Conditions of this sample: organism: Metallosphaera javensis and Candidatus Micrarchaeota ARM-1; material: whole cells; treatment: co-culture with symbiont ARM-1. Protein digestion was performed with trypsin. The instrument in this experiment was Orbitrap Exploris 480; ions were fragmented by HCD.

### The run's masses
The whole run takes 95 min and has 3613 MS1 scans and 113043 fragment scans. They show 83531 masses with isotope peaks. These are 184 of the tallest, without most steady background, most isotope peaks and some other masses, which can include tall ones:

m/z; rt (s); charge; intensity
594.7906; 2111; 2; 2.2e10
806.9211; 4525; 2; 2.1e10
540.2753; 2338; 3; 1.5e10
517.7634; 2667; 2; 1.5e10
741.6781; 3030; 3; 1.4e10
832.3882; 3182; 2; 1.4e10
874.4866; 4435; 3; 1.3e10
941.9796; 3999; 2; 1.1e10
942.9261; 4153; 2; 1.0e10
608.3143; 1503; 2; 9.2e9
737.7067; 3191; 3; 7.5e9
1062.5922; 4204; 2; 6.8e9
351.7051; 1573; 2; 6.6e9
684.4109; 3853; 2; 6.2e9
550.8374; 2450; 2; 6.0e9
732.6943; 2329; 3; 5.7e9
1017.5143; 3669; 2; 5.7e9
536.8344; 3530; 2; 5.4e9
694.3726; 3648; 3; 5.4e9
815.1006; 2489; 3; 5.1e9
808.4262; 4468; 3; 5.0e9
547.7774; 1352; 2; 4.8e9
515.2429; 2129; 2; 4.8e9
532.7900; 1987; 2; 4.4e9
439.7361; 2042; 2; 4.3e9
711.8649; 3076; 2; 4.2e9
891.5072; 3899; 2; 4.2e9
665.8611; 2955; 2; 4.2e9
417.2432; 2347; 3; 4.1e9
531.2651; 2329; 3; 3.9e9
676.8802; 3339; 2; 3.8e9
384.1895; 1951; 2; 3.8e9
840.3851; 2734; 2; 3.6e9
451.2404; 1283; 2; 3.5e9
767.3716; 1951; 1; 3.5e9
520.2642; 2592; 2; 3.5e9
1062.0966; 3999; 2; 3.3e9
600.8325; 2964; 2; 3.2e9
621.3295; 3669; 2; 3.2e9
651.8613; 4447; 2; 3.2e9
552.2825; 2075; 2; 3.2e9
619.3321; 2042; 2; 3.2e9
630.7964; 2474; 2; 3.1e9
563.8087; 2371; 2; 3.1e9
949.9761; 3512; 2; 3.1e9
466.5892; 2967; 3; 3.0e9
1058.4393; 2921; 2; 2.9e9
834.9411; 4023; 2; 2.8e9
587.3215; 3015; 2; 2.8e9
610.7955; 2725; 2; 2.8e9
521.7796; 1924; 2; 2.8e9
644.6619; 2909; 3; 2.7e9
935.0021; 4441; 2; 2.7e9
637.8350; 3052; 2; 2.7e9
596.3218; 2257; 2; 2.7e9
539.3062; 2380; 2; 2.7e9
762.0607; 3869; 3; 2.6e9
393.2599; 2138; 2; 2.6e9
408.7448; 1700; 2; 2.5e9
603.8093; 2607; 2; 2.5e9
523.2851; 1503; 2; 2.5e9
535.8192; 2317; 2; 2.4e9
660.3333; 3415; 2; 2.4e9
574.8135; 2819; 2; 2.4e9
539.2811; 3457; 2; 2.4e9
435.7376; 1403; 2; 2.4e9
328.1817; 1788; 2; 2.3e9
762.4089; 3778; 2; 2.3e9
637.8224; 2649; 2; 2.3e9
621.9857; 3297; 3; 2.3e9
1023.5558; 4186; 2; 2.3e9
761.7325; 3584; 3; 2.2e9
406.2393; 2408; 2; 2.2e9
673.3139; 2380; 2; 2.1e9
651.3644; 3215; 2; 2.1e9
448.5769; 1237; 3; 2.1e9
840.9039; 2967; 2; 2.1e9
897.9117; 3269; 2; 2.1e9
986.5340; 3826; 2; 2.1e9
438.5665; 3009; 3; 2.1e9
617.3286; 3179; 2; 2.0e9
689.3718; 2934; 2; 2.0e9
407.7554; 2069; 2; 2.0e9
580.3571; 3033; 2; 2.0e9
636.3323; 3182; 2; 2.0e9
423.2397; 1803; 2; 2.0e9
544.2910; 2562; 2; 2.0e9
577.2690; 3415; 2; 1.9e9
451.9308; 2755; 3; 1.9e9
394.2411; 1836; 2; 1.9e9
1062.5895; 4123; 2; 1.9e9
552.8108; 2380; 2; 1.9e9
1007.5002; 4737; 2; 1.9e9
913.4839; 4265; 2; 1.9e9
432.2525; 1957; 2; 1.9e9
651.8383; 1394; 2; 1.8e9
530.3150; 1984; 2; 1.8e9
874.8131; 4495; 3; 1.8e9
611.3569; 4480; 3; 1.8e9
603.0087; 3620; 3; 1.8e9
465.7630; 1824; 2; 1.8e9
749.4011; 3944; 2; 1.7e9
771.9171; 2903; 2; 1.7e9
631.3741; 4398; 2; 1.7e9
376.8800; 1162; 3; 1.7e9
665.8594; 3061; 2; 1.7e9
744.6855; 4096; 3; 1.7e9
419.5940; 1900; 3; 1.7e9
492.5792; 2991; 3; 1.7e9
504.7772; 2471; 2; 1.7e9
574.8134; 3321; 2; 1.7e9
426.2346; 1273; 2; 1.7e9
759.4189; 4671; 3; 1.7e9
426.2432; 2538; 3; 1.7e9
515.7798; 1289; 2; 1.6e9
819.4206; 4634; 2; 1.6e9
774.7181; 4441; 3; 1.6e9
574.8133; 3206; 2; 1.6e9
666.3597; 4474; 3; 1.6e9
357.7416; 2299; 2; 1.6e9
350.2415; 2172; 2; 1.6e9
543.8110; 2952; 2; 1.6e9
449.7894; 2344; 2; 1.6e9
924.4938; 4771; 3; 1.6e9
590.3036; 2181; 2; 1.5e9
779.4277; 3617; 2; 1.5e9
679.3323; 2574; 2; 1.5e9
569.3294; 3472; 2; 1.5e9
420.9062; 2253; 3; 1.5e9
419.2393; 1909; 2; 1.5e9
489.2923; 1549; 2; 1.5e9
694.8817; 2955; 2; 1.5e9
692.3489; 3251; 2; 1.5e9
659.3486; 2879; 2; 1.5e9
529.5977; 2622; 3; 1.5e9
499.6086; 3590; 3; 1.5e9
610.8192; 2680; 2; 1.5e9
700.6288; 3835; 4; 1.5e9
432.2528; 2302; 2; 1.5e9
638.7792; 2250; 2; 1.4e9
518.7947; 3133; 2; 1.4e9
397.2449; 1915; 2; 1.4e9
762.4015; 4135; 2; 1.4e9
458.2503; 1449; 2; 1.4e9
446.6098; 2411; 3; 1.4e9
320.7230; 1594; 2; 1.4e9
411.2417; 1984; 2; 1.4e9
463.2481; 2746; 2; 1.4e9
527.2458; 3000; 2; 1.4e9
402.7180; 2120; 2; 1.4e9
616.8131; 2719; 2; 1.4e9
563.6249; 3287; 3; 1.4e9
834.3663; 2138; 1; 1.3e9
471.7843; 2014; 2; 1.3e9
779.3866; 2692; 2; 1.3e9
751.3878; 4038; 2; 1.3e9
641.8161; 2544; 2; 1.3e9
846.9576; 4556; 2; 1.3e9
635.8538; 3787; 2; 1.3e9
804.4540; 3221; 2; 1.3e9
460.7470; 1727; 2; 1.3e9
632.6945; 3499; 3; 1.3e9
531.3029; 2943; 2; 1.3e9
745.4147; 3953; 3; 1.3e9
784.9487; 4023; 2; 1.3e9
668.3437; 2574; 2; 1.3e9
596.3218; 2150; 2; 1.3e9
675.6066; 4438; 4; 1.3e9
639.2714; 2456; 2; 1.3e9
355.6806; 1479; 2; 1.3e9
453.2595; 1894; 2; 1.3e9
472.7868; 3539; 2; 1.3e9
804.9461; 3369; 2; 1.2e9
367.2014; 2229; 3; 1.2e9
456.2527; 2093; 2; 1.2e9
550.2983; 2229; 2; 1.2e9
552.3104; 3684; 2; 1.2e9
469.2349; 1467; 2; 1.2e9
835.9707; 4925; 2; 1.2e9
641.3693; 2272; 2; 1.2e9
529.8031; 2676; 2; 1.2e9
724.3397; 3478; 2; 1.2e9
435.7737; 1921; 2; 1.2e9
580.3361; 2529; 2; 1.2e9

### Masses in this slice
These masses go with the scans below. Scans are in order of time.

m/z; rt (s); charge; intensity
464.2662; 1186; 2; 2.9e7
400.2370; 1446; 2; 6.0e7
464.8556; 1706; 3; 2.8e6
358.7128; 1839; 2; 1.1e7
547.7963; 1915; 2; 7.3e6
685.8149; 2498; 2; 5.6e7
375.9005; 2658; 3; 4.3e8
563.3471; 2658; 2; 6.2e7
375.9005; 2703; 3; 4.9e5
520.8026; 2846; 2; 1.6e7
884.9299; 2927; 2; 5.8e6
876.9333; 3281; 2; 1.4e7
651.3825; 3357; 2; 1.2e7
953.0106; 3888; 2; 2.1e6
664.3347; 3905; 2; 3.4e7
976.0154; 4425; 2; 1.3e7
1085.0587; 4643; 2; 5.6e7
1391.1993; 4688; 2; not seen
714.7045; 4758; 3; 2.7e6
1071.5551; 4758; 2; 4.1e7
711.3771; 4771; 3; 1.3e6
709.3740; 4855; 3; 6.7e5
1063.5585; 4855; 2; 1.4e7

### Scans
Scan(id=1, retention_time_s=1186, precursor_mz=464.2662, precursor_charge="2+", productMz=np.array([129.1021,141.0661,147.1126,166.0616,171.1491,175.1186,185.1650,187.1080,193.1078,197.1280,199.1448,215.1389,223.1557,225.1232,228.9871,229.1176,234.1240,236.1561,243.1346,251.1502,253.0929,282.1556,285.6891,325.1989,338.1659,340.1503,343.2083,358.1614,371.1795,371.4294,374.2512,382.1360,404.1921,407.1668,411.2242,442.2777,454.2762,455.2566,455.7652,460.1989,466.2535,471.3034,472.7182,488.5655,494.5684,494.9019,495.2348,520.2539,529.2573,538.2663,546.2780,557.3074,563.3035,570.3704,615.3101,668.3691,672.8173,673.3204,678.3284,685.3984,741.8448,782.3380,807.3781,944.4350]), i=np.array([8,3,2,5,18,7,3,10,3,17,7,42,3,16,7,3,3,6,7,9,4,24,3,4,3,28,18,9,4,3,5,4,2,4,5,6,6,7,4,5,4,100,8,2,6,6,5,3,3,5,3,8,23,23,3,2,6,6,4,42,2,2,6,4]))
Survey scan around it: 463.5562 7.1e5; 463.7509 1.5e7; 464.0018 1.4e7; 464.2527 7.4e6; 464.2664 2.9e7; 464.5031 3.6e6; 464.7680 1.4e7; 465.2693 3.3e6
Putative peptide: unidentified

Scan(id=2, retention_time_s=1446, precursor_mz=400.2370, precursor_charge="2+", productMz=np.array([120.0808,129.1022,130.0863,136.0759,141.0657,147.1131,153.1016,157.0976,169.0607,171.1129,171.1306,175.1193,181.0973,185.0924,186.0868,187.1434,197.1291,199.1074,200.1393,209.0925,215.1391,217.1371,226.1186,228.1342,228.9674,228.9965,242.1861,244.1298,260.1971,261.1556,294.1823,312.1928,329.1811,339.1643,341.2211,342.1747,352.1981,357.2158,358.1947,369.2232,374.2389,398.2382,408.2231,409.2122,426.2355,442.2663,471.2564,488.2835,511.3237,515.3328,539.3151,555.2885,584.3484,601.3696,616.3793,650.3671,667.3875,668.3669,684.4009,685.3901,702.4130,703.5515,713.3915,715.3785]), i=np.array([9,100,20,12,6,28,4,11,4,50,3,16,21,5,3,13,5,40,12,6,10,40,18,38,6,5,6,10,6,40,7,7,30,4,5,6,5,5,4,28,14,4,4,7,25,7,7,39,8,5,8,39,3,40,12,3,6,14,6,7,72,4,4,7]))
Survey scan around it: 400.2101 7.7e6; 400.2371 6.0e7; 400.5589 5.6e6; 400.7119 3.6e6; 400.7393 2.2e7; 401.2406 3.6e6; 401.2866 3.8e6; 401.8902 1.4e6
Putative peptide: PTINLNK
Probability: 99%
Interpreted peaks: y1 +K at 147.1131, y2 +N at 261.1556, y3 +L at 374.2389, y4 +N at 488.2835, y5 +I at 601.3696, y6 +T at 702.4130, b2 +PT at 199.1074, b3 +I at 312.1928, b4 +N at 426.2355, b5 +L at 539.3151, y1-H2O at 129.1022, y1-NH3 at 130.0863, y2-NH3 at 244.1298, y3-NH3 at 357.2158, y4-NH3 at 471.2564, y5-NH3 at 584.3484, y6-H2O at 684.4009, y6-NH3 at 685.3901, b2-H2O at 181.0973, b3-H2O at 294.1823, b4-H2O at 408.2231, b4-NH3 at 409.2122, a2 at 171.1129, a4 at 398.2382, a5 at 511.3237, TI-CO internal at 187.1434, TI-H2O internal at 197.1291, IN-CO internal at 200.1393, TI internal at 215.1391, IN internal at 228.1342, TIN internal at 329.1811, INL internal at 341.2211, NLN internal at 342.1747, TINL internal at 442.2663

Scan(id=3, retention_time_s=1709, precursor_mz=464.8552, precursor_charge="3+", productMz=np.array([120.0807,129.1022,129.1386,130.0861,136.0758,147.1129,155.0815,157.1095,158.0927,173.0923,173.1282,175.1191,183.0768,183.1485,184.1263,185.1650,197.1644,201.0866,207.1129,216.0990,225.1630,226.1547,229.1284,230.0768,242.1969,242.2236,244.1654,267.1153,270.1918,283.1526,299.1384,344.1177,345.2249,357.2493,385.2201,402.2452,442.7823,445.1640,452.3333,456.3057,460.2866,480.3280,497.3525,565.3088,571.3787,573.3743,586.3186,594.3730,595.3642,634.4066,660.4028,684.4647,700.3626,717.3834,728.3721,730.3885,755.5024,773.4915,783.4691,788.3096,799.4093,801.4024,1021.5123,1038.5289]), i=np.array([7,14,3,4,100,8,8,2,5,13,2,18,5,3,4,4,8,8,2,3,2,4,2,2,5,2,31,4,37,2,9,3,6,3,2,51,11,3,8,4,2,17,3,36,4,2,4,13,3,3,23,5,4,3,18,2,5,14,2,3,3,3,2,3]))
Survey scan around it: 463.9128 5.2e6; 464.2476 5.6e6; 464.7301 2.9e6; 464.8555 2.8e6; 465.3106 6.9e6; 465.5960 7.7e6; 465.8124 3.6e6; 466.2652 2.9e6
Putative peptide: unknown

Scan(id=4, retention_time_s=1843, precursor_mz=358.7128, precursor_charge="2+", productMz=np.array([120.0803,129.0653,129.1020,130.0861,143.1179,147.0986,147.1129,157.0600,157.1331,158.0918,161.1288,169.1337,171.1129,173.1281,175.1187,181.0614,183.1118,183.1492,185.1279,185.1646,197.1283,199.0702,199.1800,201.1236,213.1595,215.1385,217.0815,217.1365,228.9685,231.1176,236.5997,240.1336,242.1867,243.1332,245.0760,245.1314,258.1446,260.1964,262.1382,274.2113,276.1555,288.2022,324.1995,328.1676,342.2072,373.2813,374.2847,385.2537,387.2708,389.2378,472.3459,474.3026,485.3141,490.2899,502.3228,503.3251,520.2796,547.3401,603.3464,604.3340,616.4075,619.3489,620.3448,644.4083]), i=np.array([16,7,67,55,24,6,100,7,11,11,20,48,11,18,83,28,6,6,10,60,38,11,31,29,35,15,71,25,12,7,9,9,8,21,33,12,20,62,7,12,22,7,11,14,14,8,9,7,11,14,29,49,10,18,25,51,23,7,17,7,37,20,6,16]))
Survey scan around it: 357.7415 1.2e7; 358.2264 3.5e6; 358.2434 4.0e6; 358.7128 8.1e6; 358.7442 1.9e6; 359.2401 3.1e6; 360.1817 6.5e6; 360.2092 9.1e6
Putative peptide: unknown

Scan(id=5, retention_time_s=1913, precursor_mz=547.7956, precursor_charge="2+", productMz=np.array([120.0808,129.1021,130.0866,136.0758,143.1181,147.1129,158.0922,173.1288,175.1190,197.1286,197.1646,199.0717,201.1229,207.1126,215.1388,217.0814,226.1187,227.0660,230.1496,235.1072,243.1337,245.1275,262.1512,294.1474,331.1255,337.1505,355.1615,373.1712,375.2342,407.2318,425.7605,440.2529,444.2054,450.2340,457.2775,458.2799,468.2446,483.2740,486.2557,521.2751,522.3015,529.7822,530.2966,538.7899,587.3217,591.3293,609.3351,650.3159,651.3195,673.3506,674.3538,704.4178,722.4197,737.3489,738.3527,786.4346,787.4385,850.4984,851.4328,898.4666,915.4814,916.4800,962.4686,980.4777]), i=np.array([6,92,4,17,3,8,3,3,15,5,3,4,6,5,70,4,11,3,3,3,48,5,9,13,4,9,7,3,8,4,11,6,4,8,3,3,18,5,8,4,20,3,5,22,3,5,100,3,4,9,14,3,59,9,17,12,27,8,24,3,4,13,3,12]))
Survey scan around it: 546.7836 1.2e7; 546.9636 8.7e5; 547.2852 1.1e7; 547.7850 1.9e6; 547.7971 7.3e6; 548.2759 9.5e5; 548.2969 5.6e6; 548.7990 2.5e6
Putative peptide: EDKLSFISR
Probability: 99%
Interpreted peaks: y1 +R at 175.1190, y2 +S at 262.1512, y3 +I at 375.2342, y4 +F at 522.3015, y5 +S at 609.3351, y6 +L at 722.4197, y7^2+ +K at 425.7605, y8^2+ +D at 483.2740, b3 +EDK at 373.1712, b4 +L at 486.2557, y1-NH3 at 158.0922, y2-NH3 at 245.1275, y5-H2O at 591.3293, b2-H2O at 227.0660, b3-H2O at 355.1615, b4-H2O at 468.2446, a2 at 217.0814, precursor-H2O^2+ at 538.7899, F immonium at 120.0808

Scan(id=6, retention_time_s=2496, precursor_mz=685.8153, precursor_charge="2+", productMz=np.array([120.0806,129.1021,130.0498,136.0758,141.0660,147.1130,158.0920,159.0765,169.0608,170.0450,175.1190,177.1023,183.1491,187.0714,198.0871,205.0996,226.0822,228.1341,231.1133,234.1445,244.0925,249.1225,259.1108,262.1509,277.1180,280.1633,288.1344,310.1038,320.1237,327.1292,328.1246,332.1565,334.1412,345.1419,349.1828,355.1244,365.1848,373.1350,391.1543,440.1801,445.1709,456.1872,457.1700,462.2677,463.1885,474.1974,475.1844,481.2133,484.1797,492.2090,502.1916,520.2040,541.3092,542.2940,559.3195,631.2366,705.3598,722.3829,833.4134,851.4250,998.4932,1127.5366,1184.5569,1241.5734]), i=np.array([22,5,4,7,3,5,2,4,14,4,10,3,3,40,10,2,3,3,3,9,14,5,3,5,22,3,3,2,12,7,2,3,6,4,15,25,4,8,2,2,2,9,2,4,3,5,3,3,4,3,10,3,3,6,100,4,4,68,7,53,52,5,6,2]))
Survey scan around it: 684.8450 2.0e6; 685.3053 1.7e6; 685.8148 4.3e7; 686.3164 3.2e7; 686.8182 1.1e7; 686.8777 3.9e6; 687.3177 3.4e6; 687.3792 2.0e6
Putative peptide: EGGEFEYPISSR
Probability: 99%
Interpreted peaks: y1 +R at 175.1190, y2 +S at 262.1509, y3 +S at 349.1828, y4 +I at 462.2677, y5 +P at 559.3195, y6 +Y at 722.3829, y7 +E at 851.4250, y8 +F at 998.4932, y9 +E at 1127.5366, y10 +G at 1184.5569, y11 +G at 1241.5734, b2 +EG at 187.0714, b3 +G at 244.0925, b4 +E at 373.1350, b5 +F at 520.2040, y1-NH3 at 158.0920, y3-NH3 at 332.1565, y5-H2O at 541.3092, y5-NH3 at 542.2940, y6-NH3 at 705.3598, y7-H2O at 833.4134, b2-H2O at 169.0608, b3-H2O at 226.0822, b4-H2O at 355.1244, b5-H2O at 502.1916, b6-H2O at 631.2366, a2 at 159.0765, a4 at 345.1419, a5 at 492.2090, EF-CO internal at 249.1225, EF internal at 277.1180, GEF internal at 334.1412, FEY internal at 440.1801, F immonium at 120.0806, Y immonium at 136.0758

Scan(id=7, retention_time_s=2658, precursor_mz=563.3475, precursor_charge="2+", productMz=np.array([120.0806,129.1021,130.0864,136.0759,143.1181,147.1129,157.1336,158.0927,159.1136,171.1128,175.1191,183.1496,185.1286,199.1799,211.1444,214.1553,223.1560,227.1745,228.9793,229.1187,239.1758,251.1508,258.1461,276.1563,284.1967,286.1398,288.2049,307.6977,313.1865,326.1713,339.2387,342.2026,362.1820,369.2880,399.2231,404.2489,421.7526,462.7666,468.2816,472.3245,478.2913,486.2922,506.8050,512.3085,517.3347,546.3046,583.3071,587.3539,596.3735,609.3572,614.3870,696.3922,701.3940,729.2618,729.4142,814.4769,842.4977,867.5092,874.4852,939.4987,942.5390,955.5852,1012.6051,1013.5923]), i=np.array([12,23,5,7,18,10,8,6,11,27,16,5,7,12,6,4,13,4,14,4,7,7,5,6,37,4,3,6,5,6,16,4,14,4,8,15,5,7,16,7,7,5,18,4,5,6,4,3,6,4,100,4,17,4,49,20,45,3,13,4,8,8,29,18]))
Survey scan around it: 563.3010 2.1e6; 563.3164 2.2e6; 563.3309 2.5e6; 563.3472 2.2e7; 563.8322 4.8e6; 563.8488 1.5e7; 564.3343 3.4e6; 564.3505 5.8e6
Putative peptide: LGLLDPLKEK
Probability: 99%
Interpreted peaks: y1 +K at 147.1129, y2 +E at 276.1563, y3 +K at 404.2489, y4 +L at 517.3347, y5 +P at 614.3870, y5^2+ at 307.6977, y6 +D at 729.4142, y7 +L at 842.4977, y7^2+ at 421.7526, y8 +L at 955.5852, y8^2+ at 478.2913, y9 +G at 1012.6051, y9^2+ at 506.8050, b2 +LG at 171.1128, b3 +L at 284.1967, b5 +LD at 512.3085, b6 +P at 609.3572, y1-H2O at 129.1021, y1-NH3 at 130.0864, y2-H2O at 258.1461, y5-H2O at 596.3735, a2 at 143.1181, PL-CO internal at 183.1496, LL-CO internal at 199.1799, PL internal at 211.1444, LL internal at 227.1745, LD internal at 229.1187, LDP internal at 326.1713, PLK internal at 339.2387, LLD internal at 342.2026, GLLD internal at 399.2231, PLKE internal at 468.2816

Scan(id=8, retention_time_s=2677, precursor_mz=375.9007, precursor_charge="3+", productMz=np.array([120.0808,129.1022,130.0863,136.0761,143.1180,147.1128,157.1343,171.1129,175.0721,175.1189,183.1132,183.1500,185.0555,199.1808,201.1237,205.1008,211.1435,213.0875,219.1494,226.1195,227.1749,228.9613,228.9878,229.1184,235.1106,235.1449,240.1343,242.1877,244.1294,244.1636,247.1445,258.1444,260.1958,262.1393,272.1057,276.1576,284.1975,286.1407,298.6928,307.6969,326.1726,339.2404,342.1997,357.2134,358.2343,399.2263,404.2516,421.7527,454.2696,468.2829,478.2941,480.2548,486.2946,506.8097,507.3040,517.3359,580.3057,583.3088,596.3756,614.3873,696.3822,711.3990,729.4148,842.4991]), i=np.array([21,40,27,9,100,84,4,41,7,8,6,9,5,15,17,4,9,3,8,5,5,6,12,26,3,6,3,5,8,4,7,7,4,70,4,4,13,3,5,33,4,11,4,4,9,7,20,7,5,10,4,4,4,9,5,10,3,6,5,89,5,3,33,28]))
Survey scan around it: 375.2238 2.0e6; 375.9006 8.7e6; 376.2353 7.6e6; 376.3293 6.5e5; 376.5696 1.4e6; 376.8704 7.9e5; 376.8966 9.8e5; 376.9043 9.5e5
The same neutral mass as scan 7, in a different charge state and at about the same time. Recurring here: scan 7's y4, y5, y5^2+, y6, y7, y7^2+, y8^2+ and y9^2+.
Putative peptide: LGLLDPLKEK
Probability: 99%
Interpreted peaks: y1 +K at 147.1128, y2 +E at 276.1576, y3 +K at 404.2516, y4 +L at 517.3359, y5 +P at 614.3873, y5^2+ at 307.6969, y6 +D at 729.4148, y7 +L at 842.4991, y7^2+ at 421.7527, y8^2+ +L at 478.2941, y9^2+ +G at 506.8097, b2 +LG at 171.1129, b3 +L at 284.1975, y1-H2O at 129.1022, y1-NH3 at 130.0863, y2-H2O at 258.1444, y5-H2O at 596.3756, y5-H2O^2+ at 298.6928, y6-H2O at 711.3990, a2 at 143.1180, PL-CO internal at 183.1500, LL-CO internal at 199.1808, LD-CO internal at 201.1237, PL internal at 211.1435, DP internal at 213.0875, LL internal at 227.1749, LD internal at 229.1184, LK internal at 242.1877, LDP internal at 326.1726, PLK internal at 339.2404, LLD internal at 342.1997, GLLD internal at 399.2263, DPLK internal at 454.2696, PLKE internal at 468.2829

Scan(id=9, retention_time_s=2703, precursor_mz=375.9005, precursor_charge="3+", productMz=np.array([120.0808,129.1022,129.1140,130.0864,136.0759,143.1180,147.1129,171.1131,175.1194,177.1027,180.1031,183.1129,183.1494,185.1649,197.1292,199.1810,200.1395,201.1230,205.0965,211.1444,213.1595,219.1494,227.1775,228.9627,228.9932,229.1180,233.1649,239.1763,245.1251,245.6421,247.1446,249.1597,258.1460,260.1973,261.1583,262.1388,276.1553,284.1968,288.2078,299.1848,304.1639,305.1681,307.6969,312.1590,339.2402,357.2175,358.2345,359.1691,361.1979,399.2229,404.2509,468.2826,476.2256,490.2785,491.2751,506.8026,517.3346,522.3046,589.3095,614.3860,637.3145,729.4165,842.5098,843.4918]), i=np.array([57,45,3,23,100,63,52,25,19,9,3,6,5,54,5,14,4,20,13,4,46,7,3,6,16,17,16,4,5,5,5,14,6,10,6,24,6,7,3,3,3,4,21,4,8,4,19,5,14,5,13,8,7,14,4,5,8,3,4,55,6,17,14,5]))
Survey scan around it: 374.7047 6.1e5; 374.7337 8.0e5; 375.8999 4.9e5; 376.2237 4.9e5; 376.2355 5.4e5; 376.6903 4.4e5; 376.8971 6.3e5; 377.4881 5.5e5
Same precursor as scan 8 and at about the same time. Shared peaks include scan 8's y1, y2, y3, y4, y5, y5^2+, y6 and y9^2+.
Putative peptide: LGLLDPLKEK
Probability: 99%
Interpreted peaks: y1 +K at 147.1129, y2 +E at 276.1553, y3 +K at 404.2509, y4 +L at 517.3346, y5 +P at 614.3860, y5^2+ at 307.6969, y6 +D at 729.4165, y9^2+ +GLL at 506.8026, b2 +LG at 171.1131, b3 +L at 284.1968, y1-H2O at 129.1022, y1-NH3 at 130.0864, y2-H2O at 258.1460, y5-NH3^2+ at 299.1848, a2 at 143.1180, PLK internal at 339.2402, GLLD internal at 399.2229, PLKE internal at 468.2826

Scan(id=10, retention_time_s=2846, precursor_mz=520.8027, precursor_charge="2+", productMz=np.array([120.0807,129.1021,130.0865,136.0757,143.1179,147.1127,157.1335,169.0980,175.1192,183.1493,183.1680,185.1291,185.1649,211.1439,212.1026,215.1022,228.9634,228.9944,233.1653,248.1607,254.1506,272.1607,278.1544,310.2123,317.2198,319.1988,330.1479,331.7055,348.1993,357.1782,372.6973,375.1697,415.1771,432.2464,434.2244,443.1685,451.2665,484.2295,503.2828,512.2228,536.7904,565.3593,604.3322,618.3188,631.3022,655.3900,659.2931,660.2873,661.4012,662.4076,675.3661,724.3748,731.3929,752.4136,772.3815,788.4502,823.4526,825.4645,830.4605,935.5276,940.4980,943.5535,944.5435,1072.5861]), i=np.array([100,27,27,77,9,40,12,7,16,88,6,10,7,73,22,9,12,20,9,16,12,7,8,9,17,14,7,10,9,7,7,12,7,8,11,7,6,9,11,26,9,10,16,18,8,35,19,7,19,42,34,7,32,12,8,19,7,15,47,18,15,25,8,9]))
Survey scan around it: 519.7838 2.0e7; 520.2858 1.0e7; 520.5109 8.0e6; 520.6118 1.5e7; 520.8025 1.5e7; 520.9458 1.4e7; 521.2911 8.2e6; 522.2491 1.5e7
Putative peptide: PLVLDADGLK
Probability: 99%
Interpreted peaks: y1 +K at 147.1127, y3 +GL at 317.2198, y4 +D at 432.2464, y5 +A at 503.2828, y7 +LD at 731.3929, y8 +V at 830.4605, y9 +L at 943.5535, b2 +PL at 211.1439, b3 +V at 310.2123, y1-H2O at 129.1021, y1-NH3 at 130.0865, a2 at 183.1493, ADGL internal at 357.1782

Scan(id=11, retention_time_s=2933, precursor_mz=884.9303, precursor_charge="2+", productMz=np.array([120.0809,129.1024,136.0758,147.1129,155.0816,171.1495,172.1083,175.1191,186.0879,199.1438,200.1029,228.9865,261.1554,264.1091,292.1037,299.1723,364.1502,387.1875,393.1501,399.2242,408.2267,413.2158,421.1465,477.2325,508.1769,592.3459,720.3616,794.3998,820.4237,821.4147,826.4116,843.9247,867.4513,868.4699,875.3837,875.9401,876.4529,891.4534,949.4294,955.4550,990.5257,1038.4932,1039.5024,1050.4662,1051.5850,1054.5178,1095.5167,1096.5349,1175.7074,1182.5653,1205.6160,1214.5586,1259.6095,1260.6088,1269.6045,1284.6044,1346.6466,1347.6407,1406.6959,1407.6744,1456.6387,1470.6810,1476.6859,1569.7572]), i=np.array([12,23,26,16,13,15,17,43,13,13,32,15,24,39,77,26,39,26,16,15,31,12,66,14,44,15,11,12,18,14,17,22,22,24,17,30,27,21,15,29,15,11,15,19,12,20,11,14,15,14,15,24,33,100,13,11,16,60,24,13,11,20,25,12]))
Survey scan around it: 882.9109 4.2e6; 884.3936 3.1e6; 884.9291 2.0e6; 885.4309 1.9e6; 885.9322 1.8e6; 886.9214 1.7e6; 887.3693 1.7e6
Putative peptide: QAVSNSQVEYDLLM[Oxidation]R
Probability: 99%
Interpreted peaks: y1 +R at 175.1191, y6 at 826.4116, y7 +E at 955.4550, y8 +V at 1054.5178, y9 +Q at 1182.5653, y10 +S at 1269.6045, y12 +SN at 1470.6810, y13 +V at 1569.7572, b2 +QA at 200.1029, b3 +V at 299.1723, y7-CH4SO at 891.4534, y8-CH4SO at 990.5257, y10-CH4SO at 1205.6160, y12-CH4SO at 1406.6959, a2 at 172.1083, precursor-H2O^2+ at 875.9401, Y immonium at 136.0758

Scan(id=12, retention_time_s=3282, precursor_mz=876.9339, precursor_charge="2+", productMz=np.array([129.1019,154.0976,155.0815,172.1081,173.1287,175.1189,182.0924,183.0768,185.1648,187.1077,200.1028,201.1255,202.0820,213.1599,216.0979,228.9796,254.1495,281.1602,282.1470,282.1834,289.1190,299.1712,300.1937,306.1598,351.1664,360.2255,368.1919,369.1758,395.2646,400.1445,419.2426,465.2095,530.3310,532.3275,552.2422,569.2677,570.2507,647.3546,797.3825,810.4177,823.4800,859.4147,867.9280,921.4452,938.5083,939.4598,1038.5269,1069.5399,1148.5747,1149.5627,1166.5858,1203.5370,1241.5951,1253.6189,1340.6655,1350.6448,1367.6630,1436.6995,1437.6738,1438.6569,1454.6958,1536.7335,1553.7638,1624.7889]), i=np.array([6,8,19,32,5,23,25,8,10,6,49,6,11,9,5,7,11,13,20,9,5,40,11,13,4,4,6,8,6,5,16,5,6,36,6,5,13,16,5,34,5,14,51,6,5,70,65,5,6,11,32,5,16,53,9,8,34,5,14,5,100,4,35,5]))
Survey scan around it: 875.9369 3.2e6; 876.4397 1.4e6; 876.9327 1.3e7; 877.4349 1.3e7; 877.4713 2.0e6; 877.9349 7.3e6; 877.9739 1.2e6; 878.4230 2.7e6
Relative to scan 11, the neutral mass is about 15.99 Da lighter. Shared peaks include that scan's b2, b3 and y1. Shifted by that mass: that scan's y6 to 810.4177, y7 to 939.4598, y8 to 1038.5269, y9 to 1166.5858, y10 to 1253.6189.
Putative peptide: QAVSNSQVEYDLLMR
Probability: 99%
Interpreted peaks: y1 +R at 175.1189, y2 +M at 306.1598, y3 +L at 419.2426, y4 +L at 532.3275, y5 +D at 647.3546, y6 +Y at 810.4177, y7 +E at 939.4598, y8 +V at 1038.5269, y9 +Q at 1166.5858, y10 +S at 1253.6189, y11 +N at 1367.6630, y12 +S at 1454.6958, y13 +V at 1553.7638, y14 +A at 1624.7889, b2 +QA at 200.1028, b3 +V at 299.1712, y7-H2O at 921.4452, y9-H2O at 1148.5747, y9-NH3 at 1149.5627, y11-NH3 at 1350.6448, y12-NH3 at 1437.6738, y13-NH3 at 1536.7335, b2-H2O at 182.0924, b2-NH3 at 183.0768, b3-H2O at 281.1602, b3-NH3 at 282.1470, b4-H2O at 368.1919, b4-NH3 at 369.1758, b6-H2O at 569.2677, b6-NH3 at 570.2507, b8-NH3 at 797.3825, b11-H2O at 1203.5370, a2 at 172.1081, precursor-H2O^2+ at 867.9280, VS internal at 187.1077, SN internal at 202.0820, SQ internal at 216.0979

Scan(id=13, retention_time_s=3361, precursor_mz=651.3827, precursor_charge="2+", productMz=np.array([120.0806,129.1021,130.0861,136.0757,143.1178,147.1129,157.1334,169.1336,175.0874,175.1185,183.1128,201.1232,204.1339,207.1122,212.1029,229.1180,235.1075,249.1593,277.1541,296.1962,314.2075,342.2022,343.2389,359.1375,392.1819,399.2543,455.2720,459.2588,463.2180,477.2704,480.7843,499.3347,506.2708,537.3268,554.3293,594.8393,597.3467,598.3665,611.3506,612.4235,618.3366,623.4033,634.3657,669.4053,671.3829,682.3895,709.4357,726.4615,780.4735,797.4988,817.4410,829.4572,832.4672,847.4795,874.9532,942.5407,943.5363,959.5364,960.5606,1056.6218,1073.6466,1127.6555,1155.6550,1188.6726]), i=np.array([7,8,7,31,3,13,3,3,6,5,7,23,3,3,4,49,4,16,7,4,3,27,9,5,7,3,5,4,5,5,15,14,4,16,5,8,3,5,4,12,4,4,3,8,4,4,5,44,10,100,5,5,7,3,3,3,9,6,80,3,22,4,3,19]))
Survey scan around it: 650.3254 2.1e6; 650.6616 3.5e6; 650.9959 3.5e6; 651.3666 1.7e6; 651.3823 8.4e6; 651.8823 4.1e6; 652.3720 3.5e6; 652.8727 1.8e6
Putative peptide: LDLYANIRPVK
Probability: 99%
Interpreted peaks: y1 +K at 147.1129, y4 +RPV at 499.3347, y5 +I at 612.4235, y6 +N at 726.4615, y7 +A at 797.4988, y7^2+ at 399.2543, y8 +Y at 960.5606, y8^2+ at 480.7843, y9 +L at 1073.6466, y9^2+ at 537.3268, y10 +D at 1188.6726, y10^2+ at 594.8393, b2 +LD at 229.1180, b3 +L at 342.2022, b8 at 959.5364, b10 +PV at 1155.6550, y1-H2O at 129.1021, y1-NH3 at 130.0861, y6-NH3 at 709.4357, y7-NH3 at 780.4735, y8-NH3 at 943.5363, y9-NH3 at 1056.6218, a2 at 201.1232, a3 at 314.2075, a10 at 1127.6555, YA-CO internal at 207.1122, YA internal at 235.1075, LY-CO internal at 249.1593, LY internal at 277.1541, DLY internal at 392.1819, ANIR internal at 455.2720, DLYA internal at 463.2180, Y immonium at 136.0757

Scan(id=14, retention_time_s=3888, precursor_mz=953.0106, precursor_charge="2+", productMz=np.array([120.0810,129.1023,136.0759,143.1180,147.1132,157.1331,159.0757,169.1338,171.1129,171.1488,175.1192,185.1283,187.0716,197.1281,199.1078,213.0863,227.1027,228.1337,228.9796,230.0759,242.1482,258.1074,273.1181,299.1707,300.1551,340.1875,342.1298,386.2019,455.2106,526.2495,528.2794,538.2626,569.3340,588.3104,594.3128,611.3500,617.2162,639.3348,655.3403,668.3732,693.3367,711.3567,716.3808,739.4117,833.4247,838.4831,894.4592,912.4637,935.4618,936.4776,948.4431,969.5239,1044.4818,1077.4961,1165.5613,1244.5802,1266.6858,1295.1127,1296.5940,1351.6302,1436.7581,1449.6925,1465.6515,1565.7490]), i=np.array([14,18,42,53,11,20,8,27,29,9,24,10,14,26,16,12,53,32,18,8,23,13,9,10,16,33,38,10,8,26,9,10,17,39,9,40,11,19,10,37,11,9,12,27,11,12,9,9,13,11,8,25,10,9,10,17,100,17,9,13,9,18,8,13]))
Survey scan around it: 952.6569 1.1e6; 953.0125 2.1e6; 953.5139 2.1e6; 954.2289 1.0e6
Putative peptide: AIDPELPTVMVAGPPNVGK
Probability: 99%
Interpreted peaks: y1 +K at 147.1132, y6 at 611.3500, y7 +G at 668.3732, y8 +A at 739.4117, y9 +V at 838.4831, y10 +M at 969.5239, y13 +PTV at 1266.6858, b2 +AI at 185.1283, b3 +D at 300.1551, b5 +PE at 526.2495, b6 +L at 639.3348, y1-H2O at 129.1023, a2 at 157.1331, VAG internal at 228.1337, PEL internal at 340.1875, DPE internal at 342.1298, IDPE internal at 455.2106

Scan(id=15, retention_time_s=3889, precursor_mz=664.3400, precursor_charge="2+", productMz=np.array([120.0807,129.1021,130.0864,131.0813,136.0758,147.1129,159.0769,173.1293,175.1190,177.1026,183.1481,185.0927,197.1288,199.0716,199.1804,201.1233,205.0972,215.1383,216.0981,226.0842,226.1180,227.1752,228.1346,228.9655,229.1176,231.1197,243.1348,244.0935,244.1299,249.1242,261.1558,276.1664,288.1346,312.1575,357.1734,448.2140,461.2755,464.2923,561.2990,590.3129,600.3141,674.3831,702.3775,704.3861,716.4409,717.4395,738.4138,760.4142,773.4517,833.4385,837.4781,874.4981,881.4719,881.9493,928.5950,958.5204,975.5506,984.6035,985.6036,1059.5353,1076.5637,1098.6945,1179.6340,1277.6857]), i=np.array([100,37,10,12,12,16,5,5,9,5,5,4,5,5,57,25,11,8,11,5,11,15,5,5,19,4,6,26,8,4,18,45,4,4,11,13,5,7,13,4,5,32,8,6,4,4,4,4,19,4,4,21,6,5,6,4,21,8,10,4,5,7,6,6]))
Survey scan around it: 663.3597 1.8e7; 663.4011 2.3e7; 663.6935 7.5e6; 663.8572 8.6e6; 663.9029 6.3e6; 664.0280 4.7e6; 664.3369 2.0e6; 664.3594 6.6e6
Putative peptide: not identified

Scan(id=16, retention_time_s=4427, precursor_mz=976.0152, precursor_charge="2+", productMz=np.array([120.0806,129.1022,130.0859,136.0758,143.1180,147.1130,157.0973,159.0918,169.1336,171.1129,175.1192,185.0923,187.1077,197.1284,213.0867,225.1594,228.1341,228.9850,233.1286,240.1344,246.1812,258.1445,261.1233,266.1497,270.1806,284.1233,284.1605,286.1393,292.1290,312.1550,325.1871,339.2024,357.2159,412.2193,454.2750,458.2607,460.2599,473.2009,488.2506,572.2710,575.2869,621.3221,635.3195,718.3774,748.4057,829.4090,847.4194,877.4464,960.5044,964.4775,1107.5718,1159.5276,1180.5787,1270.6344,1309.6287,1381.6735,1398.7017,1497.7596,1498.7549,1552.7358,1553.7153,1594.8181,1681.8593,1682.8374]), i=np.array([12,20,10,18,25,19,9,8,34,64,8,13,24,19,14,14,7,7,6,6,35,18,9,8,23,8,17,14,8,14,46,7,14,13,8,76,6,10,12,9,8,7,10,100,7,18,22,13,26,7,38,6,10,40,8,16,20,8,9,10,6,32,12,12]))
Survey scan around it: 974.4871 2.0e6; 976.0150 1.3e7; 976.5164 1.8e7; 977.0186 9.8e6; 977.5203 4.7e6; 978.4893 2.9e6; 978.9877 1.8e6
Putative peptide: VAVSPVQYFLEPYPDVK
Probability: 99%
Interpreted peaks: y1 +K at 147.1130, y2 +V at 246.1812, y4 +PD at 458.2607, y5 +Y at 621.3221, y6 +P at 718.3774, y7 +E at 847.4194, y8 +L at 960.5044, y9 +F at 1107.5718, y10 +Y at 1270.6344, y11 +Q at 1398.7017, y12 +V at 1497.7596, y13 +P at 1594.8181, y14 +S at 1681.8593, b2 +VA at 171.1129, b3 +V at 270.1806, b4 +S at 357.2159, y1-H2O at 129.1022, y1-NH3 at 130.0859, y7-H2O at 829.4090, y11-NH3 at 1381.6735, b4-H2O at 339.2024, a2 at 143.1180, SP-CO internal at 157.0973, PV-CO internal at 169.1336, SP internal at 185.0923, VS internal at 187.1077, PV internal at 197.1284, PD internal at 213.0867, VQ internal at 228.1341, PY-CO internal at 233.1286, AVS-H2O internal at 240.1344, AVS internal at 258.1445, PY internal at 261.1233, VSP-H2O internal at 266.1497, VSP internal at 284.1605, QY internal at 292.1290, PDV internal at 312.1550, PVQ internal at 325.1871, SPVQ internal at 412.2193, PYPD internal at 473.2009, PVQY internal at 488.2506, PYPDV internal at 572.2710, PVQYF internal at 635.3195, PVQYFL internal at 748.4057, F immonium at 120.0806, Y immonium at 136.0758, y12 isotope at 1498.7549

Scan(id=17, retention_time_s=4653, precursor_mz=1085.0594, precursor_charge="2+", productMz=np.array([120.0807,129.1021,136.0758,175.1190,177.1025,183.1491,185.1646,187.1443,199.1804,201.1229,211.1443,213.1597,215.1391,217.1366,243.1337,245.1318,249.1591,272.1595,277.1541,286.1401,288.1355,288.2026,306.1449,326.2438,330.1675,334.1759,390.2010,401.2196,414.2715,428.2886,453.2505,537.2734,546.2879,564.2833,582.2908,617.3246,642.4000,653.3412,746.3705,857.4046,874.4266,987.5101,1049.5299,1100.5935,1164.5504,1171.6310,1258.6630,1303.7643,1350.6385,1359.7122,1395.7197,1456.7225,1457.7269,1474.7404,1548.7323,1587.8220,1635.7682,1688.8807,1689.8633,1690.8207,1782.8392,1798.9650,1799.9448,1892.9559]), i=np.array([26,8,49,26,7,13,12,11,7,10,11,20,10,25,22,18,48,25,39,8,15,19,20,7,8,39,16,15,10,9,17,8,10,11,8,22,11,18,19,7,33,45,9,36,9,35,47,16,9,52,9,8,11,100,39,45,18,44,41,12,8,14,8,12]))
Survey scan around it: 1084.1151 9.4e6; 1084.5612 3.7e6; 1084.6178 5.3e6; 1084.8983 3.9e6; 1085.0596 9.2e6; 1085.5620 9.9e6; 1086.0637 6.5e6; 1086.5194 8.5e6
Putative peptide: YLGFTIDTSALLQEAEEIR
Probability: 99%
Interpreted peaks: y1 +R at 175.1190, y2 +I at 288.2026, y4 +EE at 546.2879, y5 +A at 617.3246, y6 +E at 746.3705, y7 +Q at 874.4266, y8 +L at 987.5101, y9 +L at 1100.5935, y10 +A at 1171.6310, y11 +S at 1258.6630, y12 +T at 1359.7122, y13 +D at 1474.7404, y14 +I at 1587.8220, y15 +T at 1688.8807, y17 +GF at 1892.9559, b2 +YL at 277.1541, b3 +G at 334.1759, b5 +FT at 582.2908, y7-NH3 at 857.4046, y13-H2O at 1456.7225, b5-H2O at 564.2833, a2 at 249.1591, TI-CO internal at 187.1443, TI internal at 215.1391, EI internal at 243.1337, SAL internal at 272.1595, GFT-H2O internal at 288.1355, GFT internal at 306.1449, TID internal at 330.1675, F immonium at 120.0807, Y immonium at 136.0758, y13-H2O isotope at 1457.7269

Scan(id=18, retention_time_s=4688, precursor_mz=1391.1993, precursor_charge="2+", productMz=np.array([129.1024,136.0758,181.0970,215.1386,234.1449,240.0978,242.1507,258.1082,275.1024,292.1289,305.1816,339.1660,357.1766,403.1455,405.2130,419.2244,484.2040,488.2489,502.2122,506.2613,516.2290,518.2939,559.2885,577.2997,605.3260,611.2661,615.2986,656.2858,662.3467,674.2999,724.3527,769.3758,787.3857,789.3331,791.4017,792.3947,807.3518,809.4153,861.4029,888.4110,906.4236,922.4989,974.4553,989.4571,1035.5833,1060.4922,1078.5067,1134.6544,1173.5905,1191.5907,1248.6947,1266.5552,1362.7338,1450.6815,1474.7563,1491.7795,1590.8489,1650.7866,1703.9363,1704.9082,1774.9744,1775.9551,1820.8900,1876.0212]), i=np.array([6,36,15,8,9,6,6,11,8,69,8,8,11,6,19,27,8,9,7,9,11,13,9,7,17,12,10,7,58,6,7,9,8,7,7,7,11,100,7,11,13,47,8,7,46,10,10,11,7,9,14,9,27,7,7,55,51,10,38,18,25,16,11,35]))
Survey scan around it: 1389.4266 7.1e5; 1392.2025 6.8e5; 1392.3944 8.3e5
Putative peptide: no reliable match

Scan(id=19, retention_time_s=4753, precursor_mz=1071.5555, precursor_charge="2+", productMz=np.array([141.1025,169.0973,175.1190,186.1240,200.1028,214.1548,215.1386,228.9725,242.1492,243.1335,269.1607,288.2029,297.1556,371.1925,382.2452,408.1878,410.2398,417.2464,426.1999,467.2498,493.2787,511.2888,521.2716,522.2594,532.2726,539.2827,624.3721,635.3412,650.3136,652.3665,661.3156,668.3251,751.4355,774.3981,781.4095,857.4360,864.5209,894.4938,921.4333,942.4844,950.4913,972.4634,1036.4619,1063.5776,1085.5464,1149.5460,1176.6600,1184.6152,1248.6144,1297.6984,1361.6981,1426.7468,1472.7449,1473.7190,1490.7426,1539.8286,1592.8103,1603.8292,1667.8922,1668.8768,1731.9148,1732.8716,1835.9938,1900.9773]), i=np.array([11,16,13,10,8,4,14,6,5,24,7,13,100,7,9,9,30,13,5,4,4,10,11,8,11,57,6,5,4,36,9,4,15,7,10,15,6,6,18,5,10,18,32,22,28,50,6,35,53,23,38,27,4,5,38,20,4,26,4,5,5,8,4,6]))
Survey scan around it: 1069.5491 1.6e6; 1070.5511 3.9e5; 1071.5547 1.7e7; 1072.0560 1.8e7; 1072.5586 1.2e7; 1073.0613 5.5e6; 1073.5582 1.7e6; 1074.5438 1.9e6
Putative peptide: IEPAQLEIVLDM[Oxidation]LEDELR
Probability: 99%
Interpreted peaks: y1 +R at 175.1190, y2 +L at 288.2029, y3 +E at 417.2464, y4 +D at 532.2726, y5 +E at 661.3156, y6 +L at 774.3981, y7 +M[Oxidation] at 921.4333, y8 +D at 1036.4619, y9 +L at 1149.5460, y10 +V at 1248.6144, y11 +I at 1361.6981, y12 +E at 1490.7426, y13 +L at 1603.8292, y16^2+ +PAQ at 950.4913, b2 +IE at 243.1335, b5 +PAQ at 539.2827, b6 +L at 652.3665, b7 +E at 781.4095, b8 +I at 894.4938, y8-CH4SO at 972.4634, y9-CH4SO at 1085.5464, y10-CH4SO at 1184.6152, y11-CH4SO at 1297.6984, y12-CH4SO at 1426.7468, y12-NH3 at 1473.7190, y13-CH4SO at 1539.8286, y14-CH4SO at 1667.8922, y14-H2O^2+ at 857.4360, b5-H2O at 521.2716, b5-NH3 at 522.2594, b6-NH3 at 635.3412, a2 at 215.1386, a5 at 511.2888, a6 at 624.3721, PA-CO internal at 141.1025, PA internal at 169.0973, AQ internal at 200.1028, QL-CO internal at 214.1548, QL internal at 242.1492, PAQ internal at 297.1556, QLE internal at 371.1925, PAQL internal at 410.2398, EPAQ internal at 426.1999

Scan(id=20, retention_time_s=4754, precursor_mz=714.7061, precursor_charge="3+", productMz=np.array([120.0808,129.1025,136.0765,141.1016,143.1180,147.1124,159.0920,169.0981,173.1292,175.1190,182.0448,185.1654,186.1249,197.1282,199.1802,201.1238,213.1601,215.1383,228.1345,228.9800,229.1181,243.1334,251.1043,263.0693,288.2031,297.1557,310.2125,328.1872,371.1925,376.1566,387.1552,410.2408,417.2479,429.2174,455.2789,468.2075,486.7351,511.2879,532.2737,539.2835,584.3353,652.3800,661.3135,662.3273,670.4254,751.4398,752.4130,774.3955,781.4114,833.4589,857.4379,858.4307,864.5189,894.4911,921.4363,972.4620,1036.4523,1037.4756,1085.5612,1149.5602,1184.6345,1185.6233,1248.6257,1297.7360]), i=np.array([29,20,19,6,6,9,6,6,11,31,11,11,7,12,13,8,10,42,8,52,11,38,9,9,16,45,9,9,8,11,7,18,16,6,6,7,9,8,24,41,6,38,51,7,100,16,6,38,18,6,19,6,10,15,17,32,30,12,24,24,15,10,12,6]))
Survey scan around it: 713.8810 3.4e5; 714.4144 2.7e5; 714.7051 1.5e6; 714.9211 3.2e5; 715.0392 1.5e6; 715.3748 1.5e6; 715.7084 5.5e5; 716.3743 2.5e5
The same neutral mass as scan 19, at another charge and at about the same time. Shared peaks include scan 19's y3, y4, y5, y6, y7, y8, y9 and y10.
Putative peptide: IEPAQLEIVLDM[Oxidation]LEDELR
Probability: 99%
Interpreted peaks: y1 +R at 175.1190, y2 +L at 288.2031, y3 +E at 417.2479, y4 +D at 532.2737, y5 +E at 661.3135, y6 +L at 774.3955, y7 +M[Oxidation] at 921.4363, y8 +D at 1036.4523, y9 +L at 1149.5602, y10 +V at 1248.6257, b2 +IE at 243.1334, b5 +PAQ at 539.2835, b7 +LE at 781.4114, b8 +I at 894.4911, y8-CH4SO at 972.4620, y14-H2O^2+ at 857.4379, a2 at 215.1383, a5 at 511.2879, PAQ internal at 297.1557, VLD internal at 328.1872, QLE internal at 371.1925, LDM[Oxidation] internal at 376.1566, PAQL internal at 410.2408

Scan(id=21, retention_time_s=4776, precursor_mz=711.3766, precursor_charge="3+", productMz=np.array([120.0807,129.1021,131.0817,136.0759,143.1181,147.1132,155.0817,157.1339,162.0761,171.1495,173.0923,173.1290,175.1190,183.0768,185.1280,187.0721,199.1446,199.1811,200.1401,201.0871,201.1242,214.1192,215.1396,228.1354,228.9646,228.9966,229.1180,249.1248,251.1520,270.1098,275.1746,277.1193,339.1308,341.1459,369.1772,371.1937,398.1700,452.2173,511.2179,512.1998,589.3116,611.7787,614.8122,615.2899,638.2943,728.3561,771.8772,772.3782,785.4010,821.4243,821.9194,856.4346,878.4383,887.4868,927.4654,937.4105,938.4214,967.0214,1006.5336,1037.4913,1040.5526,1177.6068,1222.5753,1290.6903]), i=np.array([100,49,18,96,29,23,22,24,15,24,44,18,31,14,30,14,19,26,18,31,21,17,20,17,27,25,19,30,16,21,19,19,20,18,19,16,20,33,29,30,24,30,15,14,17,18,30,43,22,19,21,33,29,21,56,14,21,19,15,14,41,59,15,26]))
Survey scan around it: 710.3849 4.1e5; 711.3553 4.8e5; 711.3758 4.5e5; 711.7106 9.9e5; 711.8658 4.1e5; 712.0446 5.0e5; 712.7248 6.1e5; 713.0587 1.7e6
Putative peptide: none found

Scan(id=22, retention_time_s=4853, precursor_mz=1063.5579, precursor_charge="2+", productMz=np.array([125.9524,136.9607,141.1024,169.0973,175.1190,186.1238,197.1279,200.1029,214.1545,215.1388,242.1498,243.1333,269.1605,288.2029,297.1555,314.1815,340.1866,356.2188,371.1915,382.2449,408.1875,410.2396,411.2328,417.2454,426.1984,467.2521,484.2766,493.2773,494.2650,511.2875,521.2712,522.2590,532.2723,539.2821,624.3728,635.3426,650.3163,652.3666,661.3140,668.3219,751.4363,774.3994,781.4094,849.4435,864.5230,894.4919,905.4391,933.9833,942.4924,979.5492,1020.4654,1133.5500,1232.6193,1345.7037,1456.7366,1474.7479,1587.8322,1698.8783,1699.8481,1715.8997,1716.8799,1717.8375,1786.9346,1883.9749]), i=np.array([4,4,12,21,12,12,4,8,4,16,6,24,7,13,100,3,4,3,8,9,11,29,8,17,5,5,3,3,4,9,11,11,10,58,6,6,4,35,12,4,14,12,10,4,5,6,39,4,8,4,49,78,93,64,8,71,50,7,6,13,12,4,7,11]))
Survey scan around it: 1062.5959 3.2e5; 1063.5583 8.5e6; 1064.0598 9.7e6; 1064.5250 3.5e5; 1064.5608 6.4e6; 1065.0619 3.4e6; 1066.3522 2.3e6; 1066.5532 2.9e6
Against scan 19, this peptide measures about 16.00 Da lighter. Recurring here: scan 19's b7, b8, y1, y2, y3, y4, y5 and y6. Moved by the same mass: scan 19's y7 to 905.4391, y8 to 1020.4654, y9 to 1133.5500, y10 to 1232.6193, y11 to 1345.7037.
Putative peptide: IEPAQLEIVLDMLEDELR
Probability: 99%
Interpreted peaks: y1 +R at 175.1190, y2 +L at 288.2029, y3 +E at 417.2454, y4 +D at 532.2723, y5 +E at 661.3140, y6 +L at 774.3994, y7 +M at 905.4391, y8 +D at 1020.4654, y9 +L at 1133.5500, y10 +V at 1232.6193, y11 +I at 1345.7037, y12 +E at 1474.7479, y13 +L at 1587.8322, y14 +Q at 1715.8997, y15 +A at 1786.9346, y16 +P at 1883.9749, y16^2+ at 942.4924, b2 +IE at 243.1333, b3 +P at 340.1866, b5 +AQ at 539.2821, b6 +L at 652.3666, b7 +E at 781.4094, b8 +I at 894.4919, y12-H2O at 1456.7366, y14-H2O^2+ at 849.4435, y16-NH3^2+ at 933.9833, b5-H2O at 521.2712, b5-NH3 at 522.2590, b6-NH3 at 635.3426, a2 at 215.1388, a5 at 511.2875, a6 at 624.3728, PA-CO internal at 141.1024, PA internal at 169.0973, AQ internal at 200.1029, QL-CO internal at 214.1545, QL internal at 242.1498, PAQ internal at 297.1555, LEI internal at 356.2188, QLE internal at 371.1915, PAQL internal at 410.2396, EPAQ internal at 426.1984, QLEI internal at 484.2766

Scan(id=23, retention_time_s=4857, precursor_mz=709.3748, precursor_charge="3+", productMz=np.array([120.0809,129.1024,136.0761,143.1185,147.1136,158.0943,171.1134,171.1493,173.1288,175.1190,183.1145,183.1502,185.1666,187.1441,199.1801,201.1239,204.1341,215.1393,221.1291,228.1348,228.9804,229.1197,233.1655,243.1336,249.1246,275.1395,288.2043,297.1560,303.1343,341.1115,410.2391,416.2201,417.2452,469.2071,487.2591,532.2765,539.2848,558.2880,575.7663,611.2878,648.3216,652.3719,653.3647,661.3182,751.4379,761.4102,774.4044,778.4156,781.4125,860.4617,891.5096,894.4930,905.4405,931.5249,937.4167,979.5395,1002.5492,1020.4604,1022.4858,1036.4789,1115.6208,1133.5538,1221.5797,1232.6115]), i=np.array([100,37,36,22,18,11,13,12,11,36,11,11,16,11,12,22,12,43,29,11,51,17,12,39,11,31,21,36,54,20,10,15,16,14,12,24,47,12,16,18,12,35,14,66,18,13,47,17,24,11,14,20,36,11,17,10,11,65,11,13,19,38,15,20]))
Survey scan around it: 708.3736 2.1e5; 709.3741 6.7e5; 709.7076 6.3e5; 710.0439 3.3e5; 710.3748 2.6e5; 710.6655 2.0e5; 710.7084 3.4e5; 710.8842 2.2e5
The same neutral mass as scan 22, in a different charge state and at about the same time. Shared peaks include scan 22's y3, y4, y5, y6, y7, y8, y9 and y10.
Putative peptide: IEPAQLEIVLDMLEDELR
Probability: 99%
Interpreted peaks: y1 +R at 175.1190, y2 +L at 288.2043, y3 +E at 417.2452, y4 +D at 532.2765, y5 +E at 661.3182, y6 +L at 774.4044, y7 +M at 905.4405, y8 +D at 1020.4604, y9 +L at 1133.5538, y10 +V at 1232.6115, b2 +IE at 243.1336, b5 +PAQ at 539.2848, b6 +L at 652.3719, b7 +E at 781.4125, b8 +I at 894.4930, y1-NH3 at 158.0943, a2 at 215.1393, PAQ internal at 297.1560, PAQL internal at 410.2391

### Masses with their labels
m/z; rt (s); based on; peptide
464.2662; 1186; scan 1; unknown
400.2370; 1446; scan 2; PTINLNK
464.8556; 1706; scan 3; unknown
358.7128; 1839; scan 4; unknown
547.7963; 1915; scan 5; EDKLSFISR
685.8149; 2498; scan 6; EGGEFEYPISSR
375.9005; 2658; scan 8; LGLLDPLKEK
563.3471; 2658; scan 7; LGLLDPLKEK
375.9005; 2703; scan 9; LGLLDPLKEK
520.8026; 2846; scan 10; PLVLDADGLK
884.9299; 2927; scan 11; QAVSNSQVEYDLLM[Oxidation]R
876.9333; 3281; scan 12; QAVSNSQVEYDLLMR
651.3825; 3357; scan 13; LDLYANIRPVK
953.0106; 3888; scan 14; AIDPELPTVMVAGPPNVGK
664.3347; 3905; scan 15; unknown
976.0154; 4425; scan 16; VAVSPVQYFLEPYPDVK
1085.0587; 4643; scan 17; YLGFTIDTSALLQEAEEIR
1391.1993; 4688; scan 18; unknown
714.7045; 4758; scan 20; IEPAQLEIVLDM[Oxidation]LEDELR
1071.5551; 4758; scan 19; IEPAQLEIVLDM[Oxidation]LEDELR
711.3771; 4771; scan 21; unknown
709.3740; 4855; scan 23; IEPAQLEIVLDMLEDELR
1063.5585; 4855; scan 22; IEPAQLEIVLDMLEDELR